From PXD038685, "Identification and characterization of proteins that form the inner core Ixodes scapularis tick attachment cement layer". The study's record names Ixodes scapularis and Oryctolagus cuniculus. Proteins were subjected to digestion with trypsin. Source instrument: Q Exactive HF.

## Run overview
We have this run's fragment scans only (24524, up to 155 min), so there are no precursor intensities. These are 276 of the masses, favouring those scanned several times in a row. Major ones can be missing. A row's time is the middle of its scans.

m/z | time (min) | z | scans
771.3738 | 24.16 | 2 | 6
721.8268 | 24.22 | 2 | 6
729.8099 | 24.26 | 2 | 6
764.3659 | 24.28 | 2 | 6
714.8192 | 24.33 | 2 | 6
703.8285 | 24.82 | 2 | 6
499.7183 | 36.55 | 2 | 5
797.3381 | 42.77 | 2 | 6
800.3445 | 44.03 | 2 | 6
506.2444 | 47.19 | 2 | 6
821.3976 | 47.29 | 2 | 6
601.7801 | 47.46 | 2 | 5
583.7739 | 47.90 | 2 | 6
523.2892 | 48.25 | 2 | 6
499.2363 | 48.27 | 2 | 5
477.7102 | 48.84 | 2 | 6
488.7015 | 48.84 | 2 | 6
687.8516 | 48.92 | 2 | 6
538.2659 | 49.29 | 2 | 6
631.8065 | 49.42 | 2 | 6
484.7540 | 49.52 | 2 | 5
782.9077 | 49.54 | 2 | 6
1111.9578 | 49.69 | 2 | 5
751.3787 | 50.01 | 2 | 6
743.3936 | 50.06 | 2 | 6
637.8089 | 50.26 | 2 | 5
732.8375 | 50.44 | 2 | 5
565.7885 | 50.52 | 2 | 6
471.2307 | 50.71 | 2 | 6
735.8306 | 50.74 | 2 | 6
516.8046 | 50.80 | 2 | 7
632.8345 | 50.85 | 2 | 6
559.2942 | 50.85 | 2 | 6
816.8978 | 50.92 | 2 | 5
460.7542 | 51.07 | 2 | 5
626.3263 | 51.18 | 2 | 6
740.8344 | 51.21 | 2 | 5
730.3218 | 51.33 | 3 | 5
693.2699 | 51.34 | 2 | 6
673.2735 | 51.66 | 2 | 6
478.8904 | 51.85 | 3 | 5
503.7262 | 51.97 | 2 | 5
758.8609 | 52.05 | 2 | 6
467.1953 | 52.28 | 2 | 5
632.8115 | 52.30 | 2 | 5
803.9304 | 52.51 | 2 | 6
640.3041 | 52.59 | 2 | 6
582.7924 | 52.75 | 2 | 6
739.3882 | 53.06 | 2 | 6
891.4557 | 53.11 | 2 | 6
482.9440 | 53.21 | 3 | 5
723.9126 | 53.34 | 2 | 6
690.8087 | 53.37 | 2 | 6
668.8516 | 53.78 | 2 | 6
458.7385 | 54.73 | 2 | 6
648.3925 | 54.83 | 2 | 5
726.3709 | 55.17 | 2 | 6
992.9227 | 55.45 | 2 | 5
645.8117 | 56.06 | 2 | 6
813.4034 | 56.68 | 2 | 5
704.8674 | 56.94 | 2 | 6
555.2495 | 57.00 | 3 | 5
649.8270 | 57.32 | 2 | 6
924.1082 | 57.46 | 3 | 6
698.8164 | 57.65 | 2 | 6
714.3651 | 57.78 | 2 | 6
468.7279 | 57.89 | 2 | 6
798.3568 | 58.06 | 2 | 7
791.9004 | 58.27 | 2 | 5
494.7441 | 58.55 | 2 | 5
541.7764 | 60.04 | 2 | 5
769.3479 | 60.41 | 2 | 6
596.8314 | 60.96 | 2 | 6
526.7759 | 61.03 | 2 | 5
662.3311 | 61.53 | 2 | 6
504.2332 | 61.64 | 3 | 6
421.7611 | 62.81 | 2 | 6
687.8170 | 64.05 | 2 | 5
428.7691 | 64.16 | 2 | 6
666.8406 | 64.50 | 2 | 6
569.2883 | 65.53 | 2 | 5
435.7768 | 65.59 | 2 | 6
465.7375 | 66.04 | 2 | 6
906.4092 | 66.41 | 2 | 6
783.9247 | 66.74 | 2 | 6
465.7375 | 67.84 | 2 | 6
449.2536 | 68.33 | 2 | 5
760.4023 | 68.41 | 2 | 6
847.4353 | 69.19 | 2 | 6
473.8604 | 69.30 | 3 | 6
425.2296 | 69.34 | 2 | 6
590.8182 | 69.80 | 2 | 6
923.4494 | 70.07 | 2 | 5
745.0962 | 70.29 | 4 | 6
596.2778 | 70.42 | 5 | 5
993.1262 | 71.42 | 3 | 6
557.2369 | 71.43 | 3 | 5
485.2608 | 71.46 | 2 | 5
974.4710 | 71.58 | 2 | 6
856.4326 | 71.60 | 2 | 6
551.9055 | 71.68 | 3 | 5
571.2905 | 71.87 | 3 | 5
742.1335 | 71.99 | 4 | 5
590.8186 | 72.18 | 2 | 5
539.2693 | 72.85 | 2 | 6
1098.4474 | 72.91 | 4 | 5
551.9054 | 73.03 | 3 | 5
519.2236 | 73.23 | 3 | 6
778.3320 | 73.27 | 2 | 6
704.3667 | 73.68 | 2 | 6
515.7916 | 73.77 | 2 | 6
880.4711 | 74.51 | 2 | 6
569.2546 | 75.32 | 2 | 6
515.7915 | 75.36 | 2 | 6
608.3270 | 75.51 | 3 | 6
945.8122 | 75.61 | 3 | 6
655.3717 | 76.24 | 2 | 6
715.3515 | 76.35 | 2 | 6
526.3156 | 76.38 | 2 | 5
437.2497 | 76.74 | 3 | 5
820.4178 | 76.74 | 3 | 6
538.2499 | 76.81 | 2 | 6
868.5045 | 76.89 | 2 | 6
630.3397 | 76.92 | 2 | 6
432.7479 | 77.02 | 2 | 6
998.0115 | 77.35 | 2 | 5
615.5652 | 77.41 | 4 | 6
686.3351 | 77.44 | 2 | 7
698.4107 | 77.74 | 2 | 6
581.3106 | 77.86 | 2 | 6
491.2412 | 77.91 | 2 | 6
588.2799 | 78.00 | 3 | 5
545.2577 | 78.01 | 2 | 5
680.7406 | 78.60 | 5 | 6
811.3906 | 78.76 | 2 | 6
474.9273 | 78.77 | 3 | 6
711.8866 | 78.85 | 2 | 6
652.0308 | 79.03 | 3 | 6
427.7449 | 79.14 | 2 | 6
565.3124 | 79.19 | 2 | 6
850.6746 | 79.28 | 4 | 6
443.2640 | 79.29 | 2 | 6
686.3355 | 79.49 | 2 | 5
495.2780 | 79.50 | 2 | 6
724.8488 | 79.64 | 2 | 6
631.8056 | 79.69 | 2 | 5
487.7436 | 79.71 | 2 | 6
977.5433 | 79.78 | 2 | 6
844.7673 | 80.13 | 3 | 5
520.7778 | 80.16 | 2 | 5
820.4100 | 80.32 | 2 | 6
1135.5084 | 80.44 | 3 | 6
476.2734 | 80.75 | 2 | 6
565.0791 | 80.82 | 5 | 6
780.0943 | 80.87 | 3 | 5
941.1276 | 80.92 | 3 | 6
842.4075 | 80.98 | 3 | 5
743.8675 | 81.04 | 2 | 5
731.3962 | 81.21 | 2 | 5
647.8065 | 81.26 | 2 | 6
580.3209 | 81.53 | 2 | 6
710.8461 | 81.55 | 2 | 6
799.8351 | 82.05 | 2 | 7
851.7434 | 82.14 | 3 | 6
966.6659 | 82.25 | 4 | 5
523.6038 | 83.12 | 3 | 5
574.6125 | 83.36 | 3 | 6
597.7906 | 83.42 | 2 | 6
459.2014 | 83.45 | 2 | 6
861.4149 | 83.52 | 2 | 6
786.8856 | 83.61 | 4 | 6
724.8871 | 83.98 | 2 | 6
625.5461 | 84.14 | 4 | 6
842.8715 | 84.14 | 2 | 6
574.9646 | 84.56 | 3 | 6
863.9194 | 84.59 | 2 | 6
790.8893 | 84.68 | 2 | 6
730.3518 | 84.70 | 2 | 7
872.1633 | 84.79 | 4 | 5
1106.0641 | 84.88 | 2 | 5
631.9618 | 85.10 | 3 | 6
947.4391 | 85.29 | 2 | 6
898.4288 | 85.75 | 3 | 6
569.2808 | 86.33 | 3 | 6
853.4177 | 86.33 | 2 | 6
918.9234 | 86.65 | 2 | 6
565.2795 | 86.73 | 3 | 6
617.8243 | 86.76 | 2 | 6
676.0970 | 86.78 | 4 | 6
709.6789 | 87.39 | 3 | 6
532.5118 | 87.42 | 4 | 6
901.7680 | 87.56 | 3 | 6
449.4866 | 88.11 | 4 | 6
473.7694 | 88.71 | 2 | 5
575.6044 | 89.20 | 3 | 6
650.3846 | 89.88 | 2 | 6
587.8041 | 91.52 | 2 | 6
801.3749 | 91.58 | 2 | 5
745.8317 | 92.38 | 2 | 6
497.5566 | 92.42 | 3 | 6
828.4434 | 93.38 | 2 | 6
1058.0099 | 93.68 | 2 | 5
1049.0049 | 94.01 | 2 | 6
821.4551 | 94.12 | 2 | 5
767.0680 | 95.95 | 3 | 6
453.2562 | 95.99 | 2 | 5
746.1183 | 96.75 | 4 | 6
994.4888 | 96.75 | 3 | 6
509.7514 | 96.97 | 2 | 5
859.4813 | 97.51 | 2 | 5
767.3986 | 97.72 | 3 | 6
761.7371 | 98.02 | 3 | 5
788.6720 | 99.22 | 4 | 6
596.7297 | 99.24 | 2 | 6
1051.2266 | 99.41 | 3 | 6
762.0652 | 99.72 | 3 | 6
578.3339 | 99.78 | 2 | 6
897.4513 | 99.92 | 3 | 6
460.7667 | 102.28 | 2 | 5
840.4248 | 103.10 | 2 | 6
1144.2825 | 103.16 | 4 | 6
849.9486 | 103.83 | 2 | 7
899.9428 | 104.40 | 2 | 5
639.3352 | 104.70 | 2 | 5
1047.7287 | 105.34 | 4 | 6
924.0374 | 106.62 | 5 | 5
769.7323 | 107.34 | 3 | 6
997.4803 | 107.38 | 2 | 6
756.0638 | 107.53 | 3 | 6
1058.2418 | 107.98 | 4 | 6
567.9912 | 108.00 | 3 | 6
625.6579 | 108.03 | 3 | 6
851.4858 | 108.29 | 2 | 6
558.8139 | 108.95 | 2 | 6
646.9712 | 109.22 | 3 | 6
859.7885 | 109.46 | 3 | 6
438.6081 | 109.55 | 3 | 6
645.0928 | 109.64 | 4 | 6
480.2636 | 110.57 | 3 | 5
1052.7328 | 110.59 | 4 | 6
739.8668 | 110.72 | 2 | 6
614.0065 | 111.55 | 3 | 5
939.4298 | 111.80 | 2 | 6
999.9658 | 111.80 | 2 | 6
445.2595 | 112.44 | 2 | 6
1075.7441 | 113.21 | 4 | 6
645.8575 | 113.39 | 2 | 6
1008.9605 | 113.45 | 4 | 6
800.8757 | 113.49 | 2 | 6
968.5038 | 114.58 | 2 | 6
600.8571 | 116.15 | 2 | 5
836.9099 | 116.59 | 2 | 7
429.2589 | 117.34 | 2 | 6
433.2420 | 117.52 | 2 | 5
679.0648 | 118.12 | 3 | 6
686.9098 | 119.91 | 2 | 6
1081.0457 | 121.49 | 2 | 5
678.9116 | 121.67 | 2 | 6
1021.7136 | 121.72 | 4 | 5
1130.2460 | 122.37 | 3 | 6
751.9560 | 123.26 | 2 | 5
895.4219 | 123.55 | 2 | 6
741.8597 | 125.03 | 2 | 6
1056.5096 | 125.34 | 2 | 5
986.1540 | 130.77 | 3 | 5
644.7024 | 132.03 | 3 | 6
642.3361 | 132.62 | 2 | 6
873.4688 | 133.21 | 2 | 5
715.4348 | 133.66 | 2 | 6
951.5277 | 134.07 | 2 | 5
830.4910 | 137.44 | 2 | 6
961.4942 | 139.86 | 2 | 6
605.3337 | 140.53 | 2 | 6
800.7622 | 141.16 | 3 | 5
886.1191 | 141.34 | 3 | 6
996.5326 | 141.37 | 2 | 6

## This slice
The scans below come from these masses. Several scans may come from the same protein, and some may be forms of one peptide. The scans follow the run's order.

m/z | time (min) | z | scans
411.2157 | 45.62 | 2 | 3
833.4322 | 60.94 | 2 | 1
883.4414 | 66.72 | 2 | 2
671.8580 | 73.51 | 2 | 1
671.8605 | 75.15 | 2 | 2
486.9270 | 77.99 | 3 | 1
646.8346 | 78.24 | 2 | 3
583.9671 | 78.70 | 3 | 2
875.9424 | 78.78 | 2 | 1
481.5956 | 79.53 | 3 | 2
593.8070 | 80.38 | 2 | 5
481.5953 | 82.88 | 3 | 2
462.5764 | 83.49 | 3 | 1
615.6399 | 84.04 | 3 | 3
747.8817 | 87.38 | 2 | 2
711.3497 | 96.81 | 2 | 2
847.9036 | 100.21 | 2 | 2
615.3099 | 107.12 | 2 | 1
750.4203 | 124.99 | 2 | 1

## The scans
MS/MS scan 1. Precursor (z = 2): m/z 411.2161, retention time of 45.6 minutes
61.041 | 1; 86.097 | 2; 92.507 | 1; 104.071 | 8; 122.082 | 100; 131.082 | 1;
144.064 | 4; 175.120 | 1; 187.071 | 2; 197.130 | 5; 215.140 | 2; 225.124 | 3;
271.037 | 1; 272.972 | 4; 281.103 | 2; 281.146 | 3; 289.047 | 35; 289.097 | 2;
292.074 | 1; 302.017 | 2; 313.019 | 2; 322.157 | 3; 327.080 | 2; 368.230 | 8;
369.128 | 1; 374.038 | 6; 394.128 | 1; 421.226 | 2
Labelled peaks: 322.16 = y2+; 281.15 = y5-H2O++; 225.12 = b2-H2O+; 86.10 = imm L/I; 215.14 = a2+; 421.23 = y3+; 175.12 = y1+
Candidates, best first:
1. ELGTVM[+15.9949]R (prob. 0.45)

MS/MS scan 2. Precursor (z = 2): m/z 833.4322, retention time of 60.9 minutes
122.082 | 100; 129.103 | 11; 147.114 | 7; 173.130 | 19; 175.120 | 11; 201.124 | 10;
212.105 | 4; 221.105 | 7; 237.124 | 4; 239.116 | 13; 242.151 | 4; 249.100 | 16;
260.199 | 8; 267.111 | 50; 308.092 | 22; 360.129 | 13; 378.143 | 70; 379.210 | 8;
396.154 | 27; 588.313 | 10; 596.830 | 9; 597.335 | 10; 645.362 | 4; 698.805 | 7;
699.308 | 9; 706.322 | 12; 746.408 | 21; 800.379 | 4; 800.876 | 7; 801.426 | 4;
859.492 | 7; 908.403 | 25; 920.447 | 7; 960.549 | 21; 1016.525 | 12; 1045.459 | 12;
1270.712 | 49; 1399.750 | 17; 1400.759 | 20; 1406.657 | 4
Labelled peaks: 378.14 = b3-H2O+; 267.11 = b2+; 1270.71 = y11+; 396.15 = b3+; 960.55 = y8+; 746.41 = y6+; 1400.76 = y12+ M+1; 173.13 = VT-CO internal; 1399.75 = y12+; 249.10 = b2-H2O+; 239.12 = a2+; 706.32 = b6+; 129.10 = y1-H2O+; 201.12 = VT internal; 260.20 = y2+; 859.49 = y7+; 920.45 = b8+; 147.11 = y1+; 645.36 = y5+; 1406.66 = b12+; 212.11 = PN internal
Candidates, best first:
1. HEEPNVTITQQELK (prob. 0.99)

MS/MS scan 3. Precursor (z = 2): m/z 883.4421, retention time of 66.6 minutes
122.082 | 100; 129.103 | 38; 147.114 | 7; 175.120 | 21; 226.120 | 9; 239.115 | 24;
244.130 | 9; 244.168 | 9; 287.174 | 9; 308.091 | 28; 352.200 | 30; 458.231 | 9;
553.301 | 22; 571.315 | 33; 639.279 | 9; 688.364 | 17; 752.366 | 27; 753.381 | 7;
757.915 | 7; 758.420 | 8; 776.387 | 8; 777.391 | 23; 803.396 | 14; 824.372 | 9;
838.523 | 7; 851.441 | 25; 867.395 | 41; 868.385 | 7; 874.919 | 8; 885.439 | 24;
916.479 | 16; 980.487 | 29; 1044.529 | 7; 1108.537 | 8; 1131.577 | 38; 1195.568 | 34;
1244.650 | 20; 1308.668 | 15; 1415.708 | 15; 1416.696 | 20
Labelled peaks: 867.40 = y7+; 1131.58 = y10-CH4SO+; 1195.57 = y10+; 571.32 = b5+; 980.49 = y8+; 752.37 = y6+; 851.44 = p-CH4SO++; 553.30 = b5-H2O+; 175.12 = y1+; 1244.65 = y11-CH4SO+; 688.36 = y6-CH4SO+; 916.48 = y8-CH4SO+; 1308.67 = y11+; 803.40 = y7-CH4SO+; 639.28 = y5+; 458.23 = b4+; 1108.54 = y9+; 874.92 = p-NH3++; 776.39 = y13++
Candidates, best first:
1. VDDKLSQIDISEM[+15.9949]TR (prob. 0.99)

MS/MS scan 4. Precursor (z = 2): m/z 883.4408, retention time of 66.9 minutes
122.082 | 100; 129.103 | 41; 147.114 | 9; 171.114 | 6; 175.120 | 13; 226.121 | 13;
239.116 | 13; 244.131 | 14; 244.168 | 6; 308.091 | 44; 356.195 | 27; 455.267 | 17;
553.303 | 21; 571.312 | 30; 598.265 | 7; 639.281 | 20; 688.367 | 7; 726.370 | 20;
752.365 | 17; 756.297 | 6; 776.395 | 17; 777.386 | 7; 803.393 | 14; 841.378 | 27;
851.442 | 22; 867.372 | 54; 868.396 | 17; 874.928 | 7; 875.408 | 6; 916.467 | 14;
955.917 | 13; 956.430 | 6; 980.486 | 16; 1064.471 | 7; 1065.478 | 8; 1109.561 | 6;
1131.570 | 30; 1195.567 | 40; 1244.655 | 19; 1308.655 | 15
Same precursor as scan 3 and at about the same time. Recurring here: scan 3's b5+, y1+, y5+, y6+, y8+, y10+, y11+ and y13++.
Labelled peaks: 1195.57 = y10+; 571.31 = b5+; 1131.57 = y10-CH4SO+; 851.44 = p-CH4SO++; 553.30 = b5-H2O+; 639.28 = y5+; 1244.66 = y11-CH4SO+; 752.37 = y6+; 776.40 = y13++; 980.49 = y8+; 1308.66 = y11+; 803.39 = y7-CH4SO+; 175.12 = y1+; 874.93 = p-NH3++; 688.37 = y6-CH4SO+
Candidates, best first:
1. VDDKLSQIDISEM[+15.9949]TR (prob. 0.99)

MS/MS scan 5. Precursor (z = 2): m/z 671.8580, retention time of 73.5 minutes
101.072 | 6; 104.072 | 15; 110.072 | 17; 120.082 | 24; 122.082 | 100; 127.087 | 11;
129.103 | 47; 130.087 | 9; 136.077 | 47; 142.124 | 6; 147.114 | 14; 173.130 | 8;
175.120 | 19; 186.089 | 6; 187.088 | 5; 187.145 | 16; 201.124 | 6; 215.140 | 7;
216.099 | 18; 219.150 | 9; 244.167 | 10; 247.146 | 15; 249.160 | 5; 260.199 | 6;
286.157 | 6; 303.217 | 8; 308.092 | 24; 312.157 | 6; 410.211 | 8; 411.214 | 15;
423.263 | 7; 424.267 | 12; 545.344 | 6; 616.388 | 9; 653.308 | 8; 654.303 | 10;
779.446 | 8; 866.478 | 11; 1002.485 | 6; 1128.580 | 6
Labelled peaks: 136.08 = imm Y; 120.08 = imm F; 175.12 = y1+; 187.15 = a2+; 866.48 = y7+; 616.39 = y5+; 779.45 = y6+; 303.22 = y2+; 215.14 = b2+; 1128.58 = y9+; 545.34 = y4+; 312.16 = b3-H2O+
Candidates, best first:
1. LTDFSYALEKR (prob. 0.99)

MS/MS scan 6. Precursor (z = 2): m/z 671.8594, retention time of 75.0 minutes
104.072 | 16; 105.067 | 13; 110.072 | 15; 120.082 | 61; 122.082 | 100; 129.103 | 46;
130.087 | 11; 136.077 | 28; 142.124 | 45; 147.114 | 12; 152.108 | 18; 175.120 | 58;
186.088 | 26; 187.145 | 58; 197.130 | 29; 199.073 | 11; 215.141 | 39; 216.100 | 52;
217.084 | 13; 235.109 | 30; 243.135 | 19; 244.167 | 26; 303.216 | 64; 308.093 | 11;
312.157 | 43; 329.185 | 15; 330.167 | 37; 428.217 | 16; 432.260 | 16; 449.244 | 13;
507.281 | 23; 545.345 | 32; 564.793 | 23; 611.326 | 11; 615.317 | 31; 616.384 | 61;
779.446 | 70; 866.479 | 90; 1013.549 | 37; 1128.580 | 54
The same precursor as scan 5. The peaks in common include scan 5's b2+, y1+, y2+, y4+, y5+, y6+, y7+ and y9+.
Labelled peaks: 866.48 = y7+; 779.45 = y6+; 303.22 = y2+; 616.38 = y5+; 120.08 = imm F; 187.15 = a2+; 175.12 = y1+; 1128.58 = y9+; 312.16 = b3-H2O+; 215.14 = b2+; 1013.55 = y8+; 330.17 = b3+; 545.35 = y4+; 615.32 = y10++; 235.11 = FS internal; 197.13 = b2-H2O+; 136.08 = imm Y; 507.28 = y8++; 564.79 = y9++; 243.14 = LE internal; 432.26 = y3+; 217.08 = TD internal; 199.07 = TD-H2O internal
Candidates, best first:
1. LTDFSYALEKR (prob. 0.99)

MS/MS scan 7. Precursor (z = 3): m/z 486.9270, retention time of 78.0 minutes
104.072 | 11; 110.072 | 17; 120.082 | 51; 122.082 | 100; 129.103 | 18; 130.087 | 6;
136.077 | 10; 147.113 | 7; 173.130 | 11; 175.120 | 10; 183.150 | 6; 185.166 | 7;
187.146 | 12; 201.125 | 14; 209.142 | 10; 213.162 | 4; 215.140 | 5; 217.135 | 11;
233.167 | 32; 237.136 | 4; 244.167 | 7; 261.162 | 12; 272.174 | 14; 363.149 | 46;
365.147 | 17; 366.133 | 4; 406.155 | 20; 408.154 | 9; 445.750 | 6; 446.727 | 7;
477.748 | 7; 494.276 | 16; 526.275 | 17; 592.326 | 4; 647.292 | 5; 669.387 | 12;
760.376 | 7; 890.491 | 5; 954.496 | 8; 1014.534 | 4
Labelled peaks: 120.08 = imm F; 233.17 = a2+; 129.10 = y1-H2O+; 526.28 = y9++; 110.07 = imm H; 494.28 = y9-CH4SO++; 261.16 = b2+; 954.50 = y8+; 147.11 = y1+; 477.75 = y8++; 445.75 = y8-CH4SO++; 130.09 = y1-NH3+; 890.49 = y8-CH4SO+
Candidates, best first:
1. LFFPPQHVQAM[+15.9949]K (prob. 0.90)

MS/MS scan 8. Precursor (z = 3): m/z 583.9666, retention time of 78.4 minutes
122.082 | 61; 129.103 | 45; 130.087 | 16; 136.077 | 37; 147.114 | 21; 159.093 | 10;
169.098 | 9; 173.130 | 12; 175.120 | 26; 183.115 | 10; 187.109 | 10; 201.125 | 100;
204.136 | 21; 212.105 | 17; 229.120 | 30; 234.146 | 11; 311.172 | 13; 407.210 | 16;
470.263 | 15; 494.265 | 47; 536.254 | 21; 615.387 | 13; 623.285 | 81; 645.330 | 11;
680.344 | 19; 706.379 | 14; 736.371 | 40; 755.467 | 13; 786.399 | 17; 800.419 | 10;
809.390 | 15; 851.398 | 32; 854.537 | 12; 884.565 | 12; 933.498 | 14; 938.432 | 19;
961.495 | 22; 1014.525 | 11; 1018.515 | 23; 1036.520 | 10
Against scan 4, this peptide measures about 15.99 Da lighter. Shared peaks include that scan's y1+. Shifted by that mass: scan 4's y5+ to 623.29, y6+ to 736.37.
Labelled peaks: 623.29 = y5+; 736.37 = y6+; 851.40 = y7+; 175.12 = y1+; 536.25 = y4+; 786.40 = b7+; 407.21 = y3+; 470.26 = QIDI internal; 1014.53 = b9+; 187.11 = a2+
Candidates, best first:
1. VDDKLSQIDISEMTR (prob. 0.99)
Looks chimeric with: DLEEWPYSK [z=2] - 147.11 = y1+; 229.12 = b2+; 234.15 = y2+; 494.27 = y4+; 680.34 = y5+; 809.39 = y6+; 938.43 = y7+

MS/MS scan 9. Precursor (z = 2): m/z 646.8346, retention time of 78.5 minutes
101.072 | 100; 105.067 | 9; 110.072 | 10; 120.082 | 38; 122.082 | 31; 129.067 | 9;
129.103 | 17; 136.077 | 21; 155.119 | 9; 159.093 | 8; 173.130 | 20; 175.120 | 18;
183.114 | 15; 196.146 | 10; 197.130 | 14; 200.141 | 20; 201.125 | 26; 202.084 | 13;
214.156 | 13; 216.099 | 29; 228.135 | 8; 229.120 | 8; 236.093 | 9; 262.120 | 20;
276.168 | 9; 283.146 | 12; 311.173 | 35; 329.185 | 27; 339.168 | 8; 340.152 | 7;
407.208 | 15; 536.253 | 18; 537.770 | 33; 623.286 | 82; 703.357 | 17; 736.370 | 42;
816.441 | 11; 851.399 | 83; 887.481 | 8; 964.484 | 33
Compared with scan 8, this peptide measures about 457.22 Da lighter. Shared peaks include that scan's y1+, y3+, y4+, y5+, y6+ and y7+. Moved by the same mass: scan 8's b7+ to 329.19 (b3+ here).
Labelled peaks: 101.07 = imm Q; 851.40 = y7+; 623.29 = y5+; 736.37 = y6+; 311.17 = b3-H2O+; 964.48 = y8+; 537.77 = y9-H2O++; 216.10 = SQ internal; 329.19 = b3+; 201.13 = b2+; 173.13 = a2+; 175.12 = y1+; 536.25 = y4+; 407.21 = y3+; 183.11 = b2-H2O+; 276.17 = y2+; 229.12 = ID internal
Candidates, best first:
1. LSQIDISEMTR (prob. 0.99)

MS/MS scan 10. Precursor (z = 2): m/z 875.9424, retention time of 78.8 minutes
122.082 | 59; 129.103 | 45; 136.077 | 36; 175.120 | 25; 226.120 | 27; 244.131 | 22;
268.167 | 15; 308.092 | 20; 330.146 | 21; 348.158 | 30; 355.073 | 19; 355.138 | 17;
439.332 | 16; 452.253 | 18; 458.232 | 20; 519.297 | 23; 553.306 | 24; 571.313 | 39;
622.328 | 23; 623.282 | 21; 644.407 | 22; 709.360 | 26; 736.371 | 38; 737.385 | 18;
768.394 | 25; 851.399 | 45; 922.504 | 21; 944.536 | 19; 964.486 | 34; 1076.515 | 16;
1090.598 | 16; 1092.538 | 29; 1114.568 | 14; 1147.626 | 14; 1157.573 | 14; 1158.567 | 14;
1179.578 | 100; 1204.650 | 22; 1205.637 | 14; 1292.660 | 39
Labelled peaks: 1179.58 = y10+; 851.40 = y7+; 571.31 = b5+; 1292.66 = y11+; 736.37 = y6+; 964.49 = y8+; 1092.54 = y9+; 768.39 = y13++; 175.12 = y1+; 553.31 = b5-H2O+; 244.13 = DK internal; 623.28 = y5+; 458.23 = b4+
Candidates, best first:
1. VDDKLSQIDISEMTR isolated at M+1 (prob. 0.99)

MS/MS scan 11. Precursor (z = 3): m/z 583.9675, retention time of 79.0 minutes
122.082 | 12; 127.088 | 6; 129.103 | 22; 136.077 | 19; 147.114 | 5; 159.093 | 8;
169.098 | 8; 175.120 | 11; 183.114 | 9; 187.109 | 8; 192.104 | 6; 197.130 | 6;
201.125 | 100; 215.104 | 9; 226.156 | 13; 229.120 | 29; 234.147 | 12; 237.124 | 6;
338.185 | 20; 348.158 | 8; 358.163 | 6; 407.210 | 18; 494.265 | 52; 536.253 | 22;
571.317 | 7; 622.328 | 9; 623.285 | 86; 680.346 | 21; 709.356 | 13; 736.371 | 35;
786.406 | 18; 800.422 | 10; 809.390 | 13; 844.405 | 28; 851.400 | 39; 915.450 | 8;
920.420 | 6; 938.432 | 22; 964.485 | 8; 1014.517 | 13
Same precursor as scan 8. Recurring here: that scan's b7+, b9+, y1+, y3+, y4+, y5+, y6+ and y7+.
Labelled peaks: 623.29 = y5+; 851.40 = y7+; 736.37 = y6+; 536.25 = y4+; 407.21 = y3+; 786.41 = b7+; 1014.52 = b9+; 175.12 = y1+; 215.10 = b2+; 187.11 = a2+; 964.49 = y8+; 571.32 = b5+
Candidates, best first:
1. VDDKLSQIDISEMTR (prob. 0.99)

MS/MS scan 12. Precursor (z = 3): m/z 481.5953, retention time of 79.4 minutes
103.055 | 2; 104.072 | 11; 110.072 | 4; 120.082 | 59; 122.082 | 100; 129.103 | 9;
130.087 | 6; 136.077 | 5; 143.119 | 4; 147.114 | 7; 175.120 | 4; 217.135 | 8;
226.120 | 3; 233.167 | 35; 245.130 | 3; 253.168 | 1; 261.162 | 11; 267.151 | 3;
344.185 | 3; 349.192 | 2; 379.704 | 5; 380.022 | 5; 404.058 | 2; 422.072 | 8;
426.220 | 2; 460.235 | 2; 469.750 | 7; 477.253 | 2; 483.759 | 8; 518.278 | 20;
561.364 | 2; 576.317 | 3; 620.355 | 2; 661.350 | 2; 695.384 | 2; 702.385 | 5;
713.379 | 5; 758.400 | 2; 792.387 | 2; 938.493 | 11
Relative to scan 7, the neutral mass is about 16.00 Da lighter. Recurring here: scan 7's b2+ and y1+. Moved by the same mass, divided by the ion's charge: scan 7's y8+ to 938.49, y8++ to 469.75, y9++ to 518.28.
Labelled peaks: 120.08 = imm F; 233.17 = a2+; 518.28 = y9++; 938.49 = y8+; 261.16 = b2+; 129.10 = y1-H2O+; 483.76 = b8++; 217.14 = FP-CO internal; 469.75 = y8++; 147.11 = y1+; 130.09 = y1-NH3+; 713.38 = y6+; 110.07 = imm H; 576.32 = y5+; 245.13 = FP internal; 226.12 = PQ internal; 460.24 = PPQH internal; 477.25 = y4+; 349.19 = y3+; 661.35 = PQHVQA internal
Candidates, best first:
1. LFFPPQHVQAMK (prob. 0.99)

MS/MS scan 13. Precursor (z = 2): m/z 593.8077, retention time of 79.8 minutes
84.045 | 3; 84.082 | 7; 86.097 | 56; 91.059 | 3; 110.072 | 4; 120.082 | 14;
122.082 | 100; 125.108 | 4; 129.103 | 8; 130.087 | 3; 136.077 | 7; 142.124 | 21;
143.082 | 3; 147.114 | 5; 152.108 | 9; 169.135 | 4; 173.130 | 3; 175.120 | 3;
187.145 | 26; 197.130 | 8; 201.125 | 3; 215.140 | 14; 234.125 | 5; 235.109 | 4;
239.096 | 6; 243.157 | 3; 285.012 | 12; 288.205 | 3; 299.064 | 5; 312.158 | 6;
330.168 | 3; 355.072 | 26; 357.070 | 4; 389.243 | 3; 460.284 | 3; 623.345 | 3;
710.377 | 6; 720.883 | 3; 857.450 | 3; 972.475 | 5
Compared with scan 5, this peptide measures about 156.10 Da lighter. Recurring here: scan 5's b2+. Moved by the same mass: that scan's y2+ to 147.11 (y1+ here), y4+ to 389.24 (y3+ here), y5+ to 460.28 (y4+ here), y6+ to 623.35 (y5+ here), y7+ to 710.38 (y6+ here).
Labelled peaks: 86.10 = imm L/I; 187.15 = a2+; 215.14 = b2+; 120.08 = imm F; 197.13 = b2-H2O+; 129.10 = y1-H2O+; 84.08 = imm K-NH3; 136.08 = imm Y; 710.38 = y6+; 312.16 = b3-H2O+; 147.11 = y1+; 972.48 = y8+; 235.11 = FS internal; 857.45 = y7+; 623.35 = y5+; 130.09 = y1-NH3+; 84.05 = imm E-H2O; 330.17 = b3+; 460.28 = y4+; 389.24 = y3+
Candidates, best first:
1. LTDFSYALEK (prob. 0.99)

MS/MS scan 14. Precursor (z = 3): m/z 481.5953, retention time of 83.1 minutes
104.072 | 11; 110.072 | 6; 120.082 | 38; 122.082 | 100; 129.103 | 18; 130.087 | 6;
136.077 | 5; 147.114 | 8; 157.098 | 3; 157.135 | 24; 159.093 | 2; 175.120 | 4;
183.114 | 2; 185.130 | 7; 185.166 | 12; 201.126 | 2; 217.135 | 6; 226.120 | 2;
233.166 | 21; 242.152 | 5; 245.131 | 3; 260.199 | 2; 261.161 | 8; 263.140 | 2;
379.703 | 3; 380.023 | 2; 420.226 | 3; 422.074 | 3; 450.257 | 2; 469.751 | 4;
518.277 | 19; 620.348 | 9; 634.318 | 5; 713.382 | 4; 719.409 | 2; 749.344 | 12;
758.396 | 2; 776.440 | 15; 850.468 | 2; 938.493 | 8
Same precursor as scan 12, but 4 min later. The peaks in common include scan 12's b2+, y1+, y6+, y8+, y8++ and y9++.
Labelled peaks: 120.08 = imm F; 233.17 = a2+; 518.28 = y9++; 129.10 = y1-H2O+; 938.49 = y8+; 147.11 = y1+; 261.16 = b2+; 110.07 = imm H; 130.09 = y1-NH3+; 713.38 = y6+; 469.75 = y8++
Candidates, best first:
1. LFFPPQHVQAMK (prob. 0.90)

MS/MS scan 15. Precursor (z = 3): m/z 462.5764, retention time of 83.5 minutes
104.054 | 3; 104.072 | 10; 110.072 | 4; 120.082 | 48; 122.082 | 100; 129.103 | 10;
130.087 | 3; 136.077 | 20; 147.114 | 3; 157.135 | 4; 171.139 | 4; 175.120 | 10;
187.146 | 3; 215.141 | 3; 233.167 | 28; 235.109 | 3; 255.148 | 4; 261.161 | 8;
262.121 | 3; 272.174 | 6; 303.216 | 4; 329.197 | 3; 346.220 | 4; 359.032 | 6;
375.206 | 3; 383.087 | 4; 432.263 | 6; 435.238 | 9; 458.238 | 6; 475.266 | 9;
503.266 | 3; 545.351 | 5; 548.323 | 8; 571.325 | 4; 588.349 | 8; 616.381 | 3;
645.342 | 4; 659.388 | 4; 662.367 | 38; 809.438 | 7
Against scan 6, this peptide measures about 43.00 Da heavier. Shared peaks include scan 6's b2+ and y1+. Moved by the same mass: that scan's y2+ to 346.22, y3+ to 475.27, y4+ to 588.35, y5+ to 659.39.
Labelled peaks: 120.08 = imm F; 136.08 = imm Y; 175.12 = y1+; 475.27 = y3+; 588.35 = y4+; 458.24 = y3-NH3+; 346.22 = y2+; 571.33 = y4-NH3+; 659.39 = y5+; 187.15 = a2+; 329.20 = y2-NH3+; 215.14 = b2+
Candidates, best first:
1. LTDFSYALEK[+43.0058]R (prob. 0.90)

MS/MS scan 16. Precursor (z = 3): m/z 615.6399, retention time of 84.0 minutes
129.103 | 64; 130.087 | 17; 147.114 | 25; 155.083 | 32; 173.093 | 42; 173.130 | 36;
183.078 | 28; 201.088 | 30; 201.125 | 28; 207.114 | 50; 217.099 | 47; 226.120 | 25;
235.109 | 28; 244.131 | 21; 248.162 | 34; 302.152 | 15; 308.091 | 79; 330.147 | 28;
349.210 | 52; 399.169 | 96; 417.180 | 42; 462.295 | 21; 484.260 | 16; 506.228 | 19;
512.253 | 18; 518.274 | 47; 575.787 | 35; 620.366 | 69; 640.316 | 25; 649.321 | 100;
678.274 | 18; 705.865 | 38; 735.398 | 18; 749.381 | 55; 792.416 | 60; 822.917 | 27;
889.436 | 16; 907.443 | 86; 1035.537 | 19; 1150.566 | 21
Labelled peaks: 649.32 = y12++; 907.44 = y9+; 620.37 = y6+; 129.10 = y1-H2O+; 792.42 = y8+; 749.38 = y14++; 349.21 = y3+; 207.11 = FS-CO internal; 217.10 = FS-H2O internal; 518.27 = y10++; 173.09 = a2+; 417.18 = b4-H2O+; 705.87 = y13++; 173.13 = SL-CO internal; 575.79 = y11++; 248.16 = y2+; 201.09 = b2+; 235.11 = FS internal; 183.08 = b2-H2O+; 201.13 = SL internal; 330.15 = b3-H2O+; 822.92 = y15++; 640.32 = y12-H2O++; 147.11 = y1+; 1150.57 = y11+; 462.30 = y4+; 244.13 = DK internal; 506.23 = FDKD internal; 1035.54 = y10+; 735.40 = y7+; 130.09 = y1-NH3+; 889.44 = y9-H2O+
Candidates, best first:
1. EAFSLFDKDGDGTITTK (prob. 0.99)

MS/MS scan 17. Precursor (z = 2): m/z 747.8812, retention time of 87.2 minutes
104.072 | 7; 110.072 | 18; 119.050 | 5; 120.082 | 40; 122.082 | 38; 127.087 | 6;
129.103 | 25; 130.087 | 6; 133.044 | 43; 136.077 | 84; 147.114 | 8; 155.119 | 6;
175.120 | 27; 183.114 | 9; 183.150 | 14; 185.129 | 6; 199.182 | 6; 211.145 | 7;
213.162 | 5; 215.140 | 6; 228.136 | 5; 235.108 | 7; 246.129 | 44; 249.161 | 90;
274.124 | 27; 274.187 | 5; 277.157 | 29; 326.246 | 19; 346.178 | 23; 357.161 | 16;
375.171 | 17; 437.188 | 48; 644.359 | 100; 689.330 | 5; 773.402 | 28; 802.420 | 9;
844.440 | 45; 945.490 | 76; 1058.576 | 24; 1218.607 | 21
Labelled peaks: 644.36 = y5+; 249.16 = a2+; 136.08 = imm Y; 945.49 = y8+; 437.19 = b3+; 844.44 = y7+; 246.13 = IC[+57.0215]-CO internal; 133.04 = imm C(cam); 277.16 = b2+; 773.40 = y6+; 274.12 = IC[+57.0215] internal; 175.12 = y1+; 1058.58 = y9+; 1218.61 = y10+; 375.17 = C[+57.0215]LT internal; 357.16 = C[+57.0215]LT-H2O internal; 215.14 = LT internal; 274.19 = y2+; 213.16 = LV internal
Candidates, best first:
1. YIC[+57.0215]LTAEPC[+57.0215]LVR (prob. 0.99)

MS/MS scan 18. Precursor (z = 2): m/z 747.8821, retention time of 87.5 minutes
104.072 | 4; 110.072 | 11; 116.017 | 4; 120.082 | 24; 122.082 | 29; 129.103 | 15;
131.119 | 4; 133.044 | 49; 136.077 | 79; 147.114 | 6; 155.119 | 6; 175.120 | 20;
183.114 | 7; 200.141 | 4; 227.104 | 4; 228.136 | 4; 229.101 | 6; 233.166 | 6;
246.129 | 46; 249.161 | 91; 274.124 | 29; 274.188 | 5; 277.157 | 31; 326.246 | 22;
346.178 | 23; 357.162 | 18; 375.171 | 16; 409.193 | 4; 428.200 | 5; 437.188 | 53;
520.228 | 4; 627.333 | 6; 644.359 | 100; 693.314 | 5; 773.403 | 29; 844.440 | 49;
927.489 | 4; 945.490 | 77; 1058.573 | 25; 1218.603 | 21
Same precursor as scan 17 and at about the same time. The peaks in common include that scan's y1+, y2+, y5+, y6+, y7+, y8+, y9+ and y10+.
Labelled peaks: 644.36 = y5+; 249.16 = a2+; 136.08 = imm Y; 945.49 = y8+; 437.19 = b3+; 844.44 = y7+; 133.04 = imm C(cam); 246.13 = IC[+57.0215]-CO internal; 277.16 = b2+; 274.12 = IC[+57.0215] internal; 773.40 = y6+; 1058.57 = y9+; 1218.60 = y10+; 175.12 = y1+; 357.16 = C[+57.0215]LT-H2O internal; 375.17 = C[+57.0215]LT internal; 627.33 = y5-NH3+; 274.19 = y2+; 409.19 = a3+; 227.10 = EP internal
Candidates, best first:
1. YIC[+57.0215]LTAEPC[+57.0215]LVR (prob. 0.99)

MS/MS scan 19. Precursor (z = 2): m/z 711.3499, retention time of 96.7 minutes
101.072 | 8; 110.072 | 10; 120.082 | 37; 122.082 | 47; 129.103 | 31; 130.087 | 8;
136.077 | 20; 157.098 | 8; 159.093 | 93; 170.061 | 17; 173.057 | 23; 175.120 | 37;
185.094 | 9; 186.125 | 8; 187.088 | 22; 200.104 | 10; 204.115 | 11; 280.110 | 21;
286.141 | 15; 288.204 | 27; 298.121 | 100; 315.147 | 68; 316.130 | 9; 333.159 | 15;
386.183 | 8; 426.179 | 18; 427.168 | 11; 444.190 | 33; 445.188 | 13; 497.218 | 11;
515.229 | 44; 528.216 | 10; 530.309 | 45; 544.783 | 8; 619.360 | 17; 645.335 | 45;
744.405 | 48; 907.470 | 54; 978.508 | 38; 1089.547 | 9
Labelled peaks: 298.12 = b2-H2O+; 159.09 = imm W; 315.15 = WQ internal; 907.47 = y7+; 744.41 = y6+; 530.31 = y4+; 645.34 = y5+; 515.23 = b4+; 978.51 = y8+; 175.12 = y1+; 444.19 = b3+; 288.20 = y2+; 136.08 = imm Y; 426.18 = b3-H2O+; 427.17 = b3-NH3+; 497.22 = b4-H2O+; 200.10 = QA internal; 316.13 = b2+; 1089.55 = y9-NH3+; 101.07 = imm Q; 544.78 = y9-H2O++; 386.18 = WQA internal
Candidates, best first:
1. [+42.0106]-SWQAYVDNQIR (prob. 0.99)

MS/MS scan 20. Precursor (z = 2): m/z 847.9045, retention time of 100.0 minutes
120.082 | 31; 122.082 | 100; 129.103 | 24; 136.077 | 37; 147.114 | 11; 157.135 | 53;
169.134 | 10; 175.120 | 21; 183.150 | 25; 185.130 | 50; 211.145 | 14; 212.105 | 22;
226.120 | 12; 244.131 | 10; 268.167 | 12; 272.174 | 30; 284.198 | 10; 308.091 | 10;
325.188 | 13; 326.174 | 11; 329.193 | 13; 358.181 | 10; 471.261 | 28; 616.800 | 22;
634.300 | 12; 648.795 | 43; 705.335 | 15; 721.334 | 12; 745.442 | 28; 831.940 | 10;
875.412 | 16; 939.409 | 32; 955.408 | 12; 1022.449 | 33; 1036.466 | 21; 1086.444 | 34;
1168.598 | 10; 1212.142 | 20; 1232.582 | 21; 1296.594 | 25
Labelled peaks: 157.14 = a2+; 185.13 = b2+; 648.80 = y12++; 1086.44 = y10+; 1022.45 = y10-CH4SO+; 939.41 = y9+; 272.17 = y2+; 1296.59 = y12+; 616.80 = y12-CH4SO++; 1232.58 = y12-CH4SO+; 175.12 = y1+; 875.41 = y9-CH4SO+; 705.34 = y7+; 329.19 = y3+; 634.30 = y6+; 326.17 = DPI internal; 358.18 = PIM[+15.9949] internal; 284.20 = b3+
Candidates, best first:
1. AIVDPIM[+15.9949]SM[+15.9949]ASSMGPR (prob. 0.98)

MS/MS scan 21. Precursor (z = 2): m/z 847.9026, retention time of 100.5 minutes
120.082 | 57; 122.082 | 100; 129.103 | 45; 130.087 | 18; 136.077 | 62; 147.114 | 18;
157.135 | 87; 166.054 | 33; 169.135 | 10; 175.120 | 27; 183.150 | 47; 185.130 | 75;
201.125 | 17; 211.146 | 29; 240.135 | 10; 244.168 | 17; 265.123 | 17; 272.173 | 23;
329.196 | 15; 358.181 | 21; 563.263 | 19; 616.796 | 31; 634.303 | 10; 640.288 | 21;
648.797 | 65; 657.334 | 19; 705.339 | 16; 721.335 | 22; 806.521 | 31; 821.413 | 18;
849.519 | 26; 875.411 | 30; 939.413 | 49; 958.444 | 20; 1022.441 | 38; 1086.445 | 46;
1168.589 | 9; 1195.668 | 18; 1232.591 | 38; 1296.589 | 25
Same precursor as scan 20. Shared peaks include that scan's y2+, y3+, y6+, y7+, y9+, y10+, y12+ and y12++.
Labelled peaks: 157.14 = a2+; 185.13 = b2+; 648.80 = y12++; 939.41 = y9+; 1086.45 = y10+; 1022.44 = y10-CH4SO+; 1232.59 = y12-CH4SO+; 616.80 = y12-CH4SO++; 875.41 = y9-CH4SO+; 175.12 = y1+; 1296.59 = y12+; 272.17 = y2+; 640.29 = y12-NH3++; 358.18 = PIM[+15.9949] internal; 705.34 = y7+; 329.20 = y3+; 634.30 = y6+
Candidates, best first:
1. AIVDPIM[+15.9949]SM[+15.9949]ASSMGPR (prob. 0.80)
2. AIVDPIM[+15.9949]SMASSM[+15.9949]GPR (prob. 0.20)
Localization is not certain.

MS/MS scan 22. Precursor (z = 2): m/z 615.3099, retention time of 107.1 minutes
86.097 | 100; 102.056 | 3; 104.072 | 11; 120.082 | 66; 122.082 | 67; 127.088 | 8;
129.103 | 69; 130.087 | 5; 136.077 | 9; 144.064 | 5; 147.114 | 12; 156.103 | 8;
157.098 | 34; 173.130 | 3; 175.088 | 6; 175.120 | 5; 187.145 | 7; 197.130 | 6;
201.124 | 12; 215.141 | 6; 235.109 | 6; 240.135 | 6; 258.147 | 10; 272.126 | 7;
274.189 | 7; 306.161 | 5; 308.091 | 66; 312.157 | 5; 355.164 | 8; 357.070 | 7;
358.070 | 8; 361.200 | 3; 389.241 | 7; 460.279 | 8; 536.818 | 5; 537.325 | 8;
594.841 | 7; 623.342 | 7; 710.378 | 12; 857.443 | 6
Compared with scan 13, this peptide measures about 43.00 Da heavier. Shared peaks include scan 13's y1+, y3+, y4+, y5+, y6+ and y7+. Moved by the same mass: scan 13's b2+ to 258.15.
Labelled peaks: 86.10 = imm L/I; 129.10 = a1+; 120.08 = imm F; 157.10 = b1+; 147.11 = y1+; 710.38 = y6+; 258.15 = b2+; 136.08 = imm Y; 460.28 = y4+; 355.16 = b3-H2O+; 389.24 = y3+; 623.34 = y5+; 240.14 = b2-H2O+; 857.44 = y7+; 235.11 = FS internal; 130.09 = y1-NH3+; 102.06 = imm E
Candidates, best first:
1. [+43.0058]-LTDFSYALEK (prob. 0.85)

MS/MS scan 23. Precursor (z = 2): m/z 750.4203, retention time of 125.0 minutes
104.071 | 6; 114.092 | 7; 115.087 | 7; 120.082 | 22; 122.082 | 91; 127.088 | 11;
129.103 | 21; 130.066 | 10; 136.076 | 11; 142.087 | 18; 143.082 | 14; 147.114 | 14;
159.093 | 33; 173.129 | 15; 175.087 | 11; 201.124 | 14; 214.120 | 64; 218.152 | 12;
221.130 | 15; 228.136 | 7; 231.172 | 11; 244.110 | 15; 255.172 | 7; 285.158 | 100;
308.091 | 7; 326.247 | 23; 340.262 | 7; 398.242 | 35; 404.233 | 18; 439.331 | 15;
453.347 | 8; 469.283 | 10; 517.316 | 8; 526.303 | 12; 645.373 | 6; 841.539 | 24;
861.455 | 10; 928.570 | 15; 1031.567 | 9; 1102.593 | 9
Labelled peaks: 285.16 = b3+; 214.12 = b2+; 398.24 = b4+; 159.09 = imm W; 129.10 = y1-H2O+; 404.23 = y3+; 143.08 = b1+; 201.12 = y2-NH3+; 147.11 = y1+; 526.30 = b6+; 218.15 = y2+; 861.46 = y8+; 469.28 = b5+; 1031.57 = y10+; 1102.59 = y11+; 517.32 = y4+; 115.09 = a1+; 645.37 = y6+
Candidates, best first:
1. [+43.0058]-VAAIAGLTDGAIWAK (prob. 0.90)

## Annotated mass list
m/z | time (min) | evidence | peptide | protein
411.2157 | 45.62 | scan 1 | ELGTVM[+15.9949]R (only a guess) | CALM (or a close relative), if the peptide is right
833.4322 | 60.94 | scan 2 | HEEPNVTITQQELK | Profilin (B7QHT2)
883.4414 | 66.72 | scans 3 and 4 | VDDKLSQIDISEM[+15.9949]TR | Putative vitellogenin-b (A0A4D5RKK6)
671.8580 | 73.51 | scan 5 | LTDFSYALEKR | Putative vitellogenin-b (A0A4D5RKK6)
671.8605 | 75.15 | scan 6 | LTDFSYALEKR | Putative vitellogenin-b (A0A4D5RKK6)
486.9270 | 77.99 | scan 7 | LFFPPQHVQAM[+15.9949]K | Putative vitellogenin-b (A0A4D5RKK6)
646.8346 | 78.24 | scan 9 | LSQIDISEMTR | Putative vitellogenin-b (A0A4D5RKK6)
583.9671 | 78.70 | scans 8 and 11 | VDDKLSQIDISEMTR | Putative vitellogenin-b (A0A4D5RKK6)
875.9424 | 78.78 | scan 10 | VDDKLSQIDISEMTR isolated at M+1 | Putative vitellogenin-b (A0A4D5RKK6)
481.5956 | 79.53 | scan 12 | LFFPPQHVQAMK | Putative vitellogenin-b (A0A4D5RKK6)
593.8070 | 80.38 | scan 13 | LTDFSYALEK | Putative vitellogenin-b (A0A4D5RKK6)
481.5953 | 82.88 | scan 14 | LFFPPQHVQAMK | Putative vitellogenin-b (A0A4D5RKK6)
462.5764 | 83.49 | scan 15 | LTDFSYALEK[+43.0058]R | Putative vitellogenin-b (A0A4D5RKK6)
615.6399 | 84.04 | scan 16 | EAFSLFDKDGDGTITTK | CALM
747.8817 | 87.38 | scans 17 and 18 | YIC[+57.0215]LTAEPC[+57.0215]LVR | Profilin (B7QHT2)
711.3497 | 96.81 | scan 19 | [+42.0106]-SWQAYVDNQIR | Profilin (B7QHT2)
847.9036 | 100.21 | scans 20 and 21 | AIVDPIM[+15.9949]SM[+15.9949]ASSMGPR | Putative vitellogenin-b (A0A4D5RKK6)
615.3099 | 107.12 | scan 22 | [+43.0058]-LTDFSYALEK | Putative vitellogenin-b (A0A4D5RKK6)
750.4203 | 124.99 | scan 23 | [+43.0058]-VAAIAGLTDGAIWAK | Profilin (B7QHT2)

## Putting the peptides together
- Scans 2, 17, 18, 19 and 23: 4 peptides of Profilin (IscW_ISCW023148, B7QHT2). These scans cover residues 2-12, 19-47 and 72-83 of its 130 residues.
- Scans 3, 4, 5, 6, 7, 8, 9, 10, 11, 12, 13, 14, 15, 20, 21 and 22: 6 peptides of Putative vitellogenin-b (A0A4D5RKK6). These scans cover residues 268-278, 287-298, 304-318 and 395-410 of its 461 residues.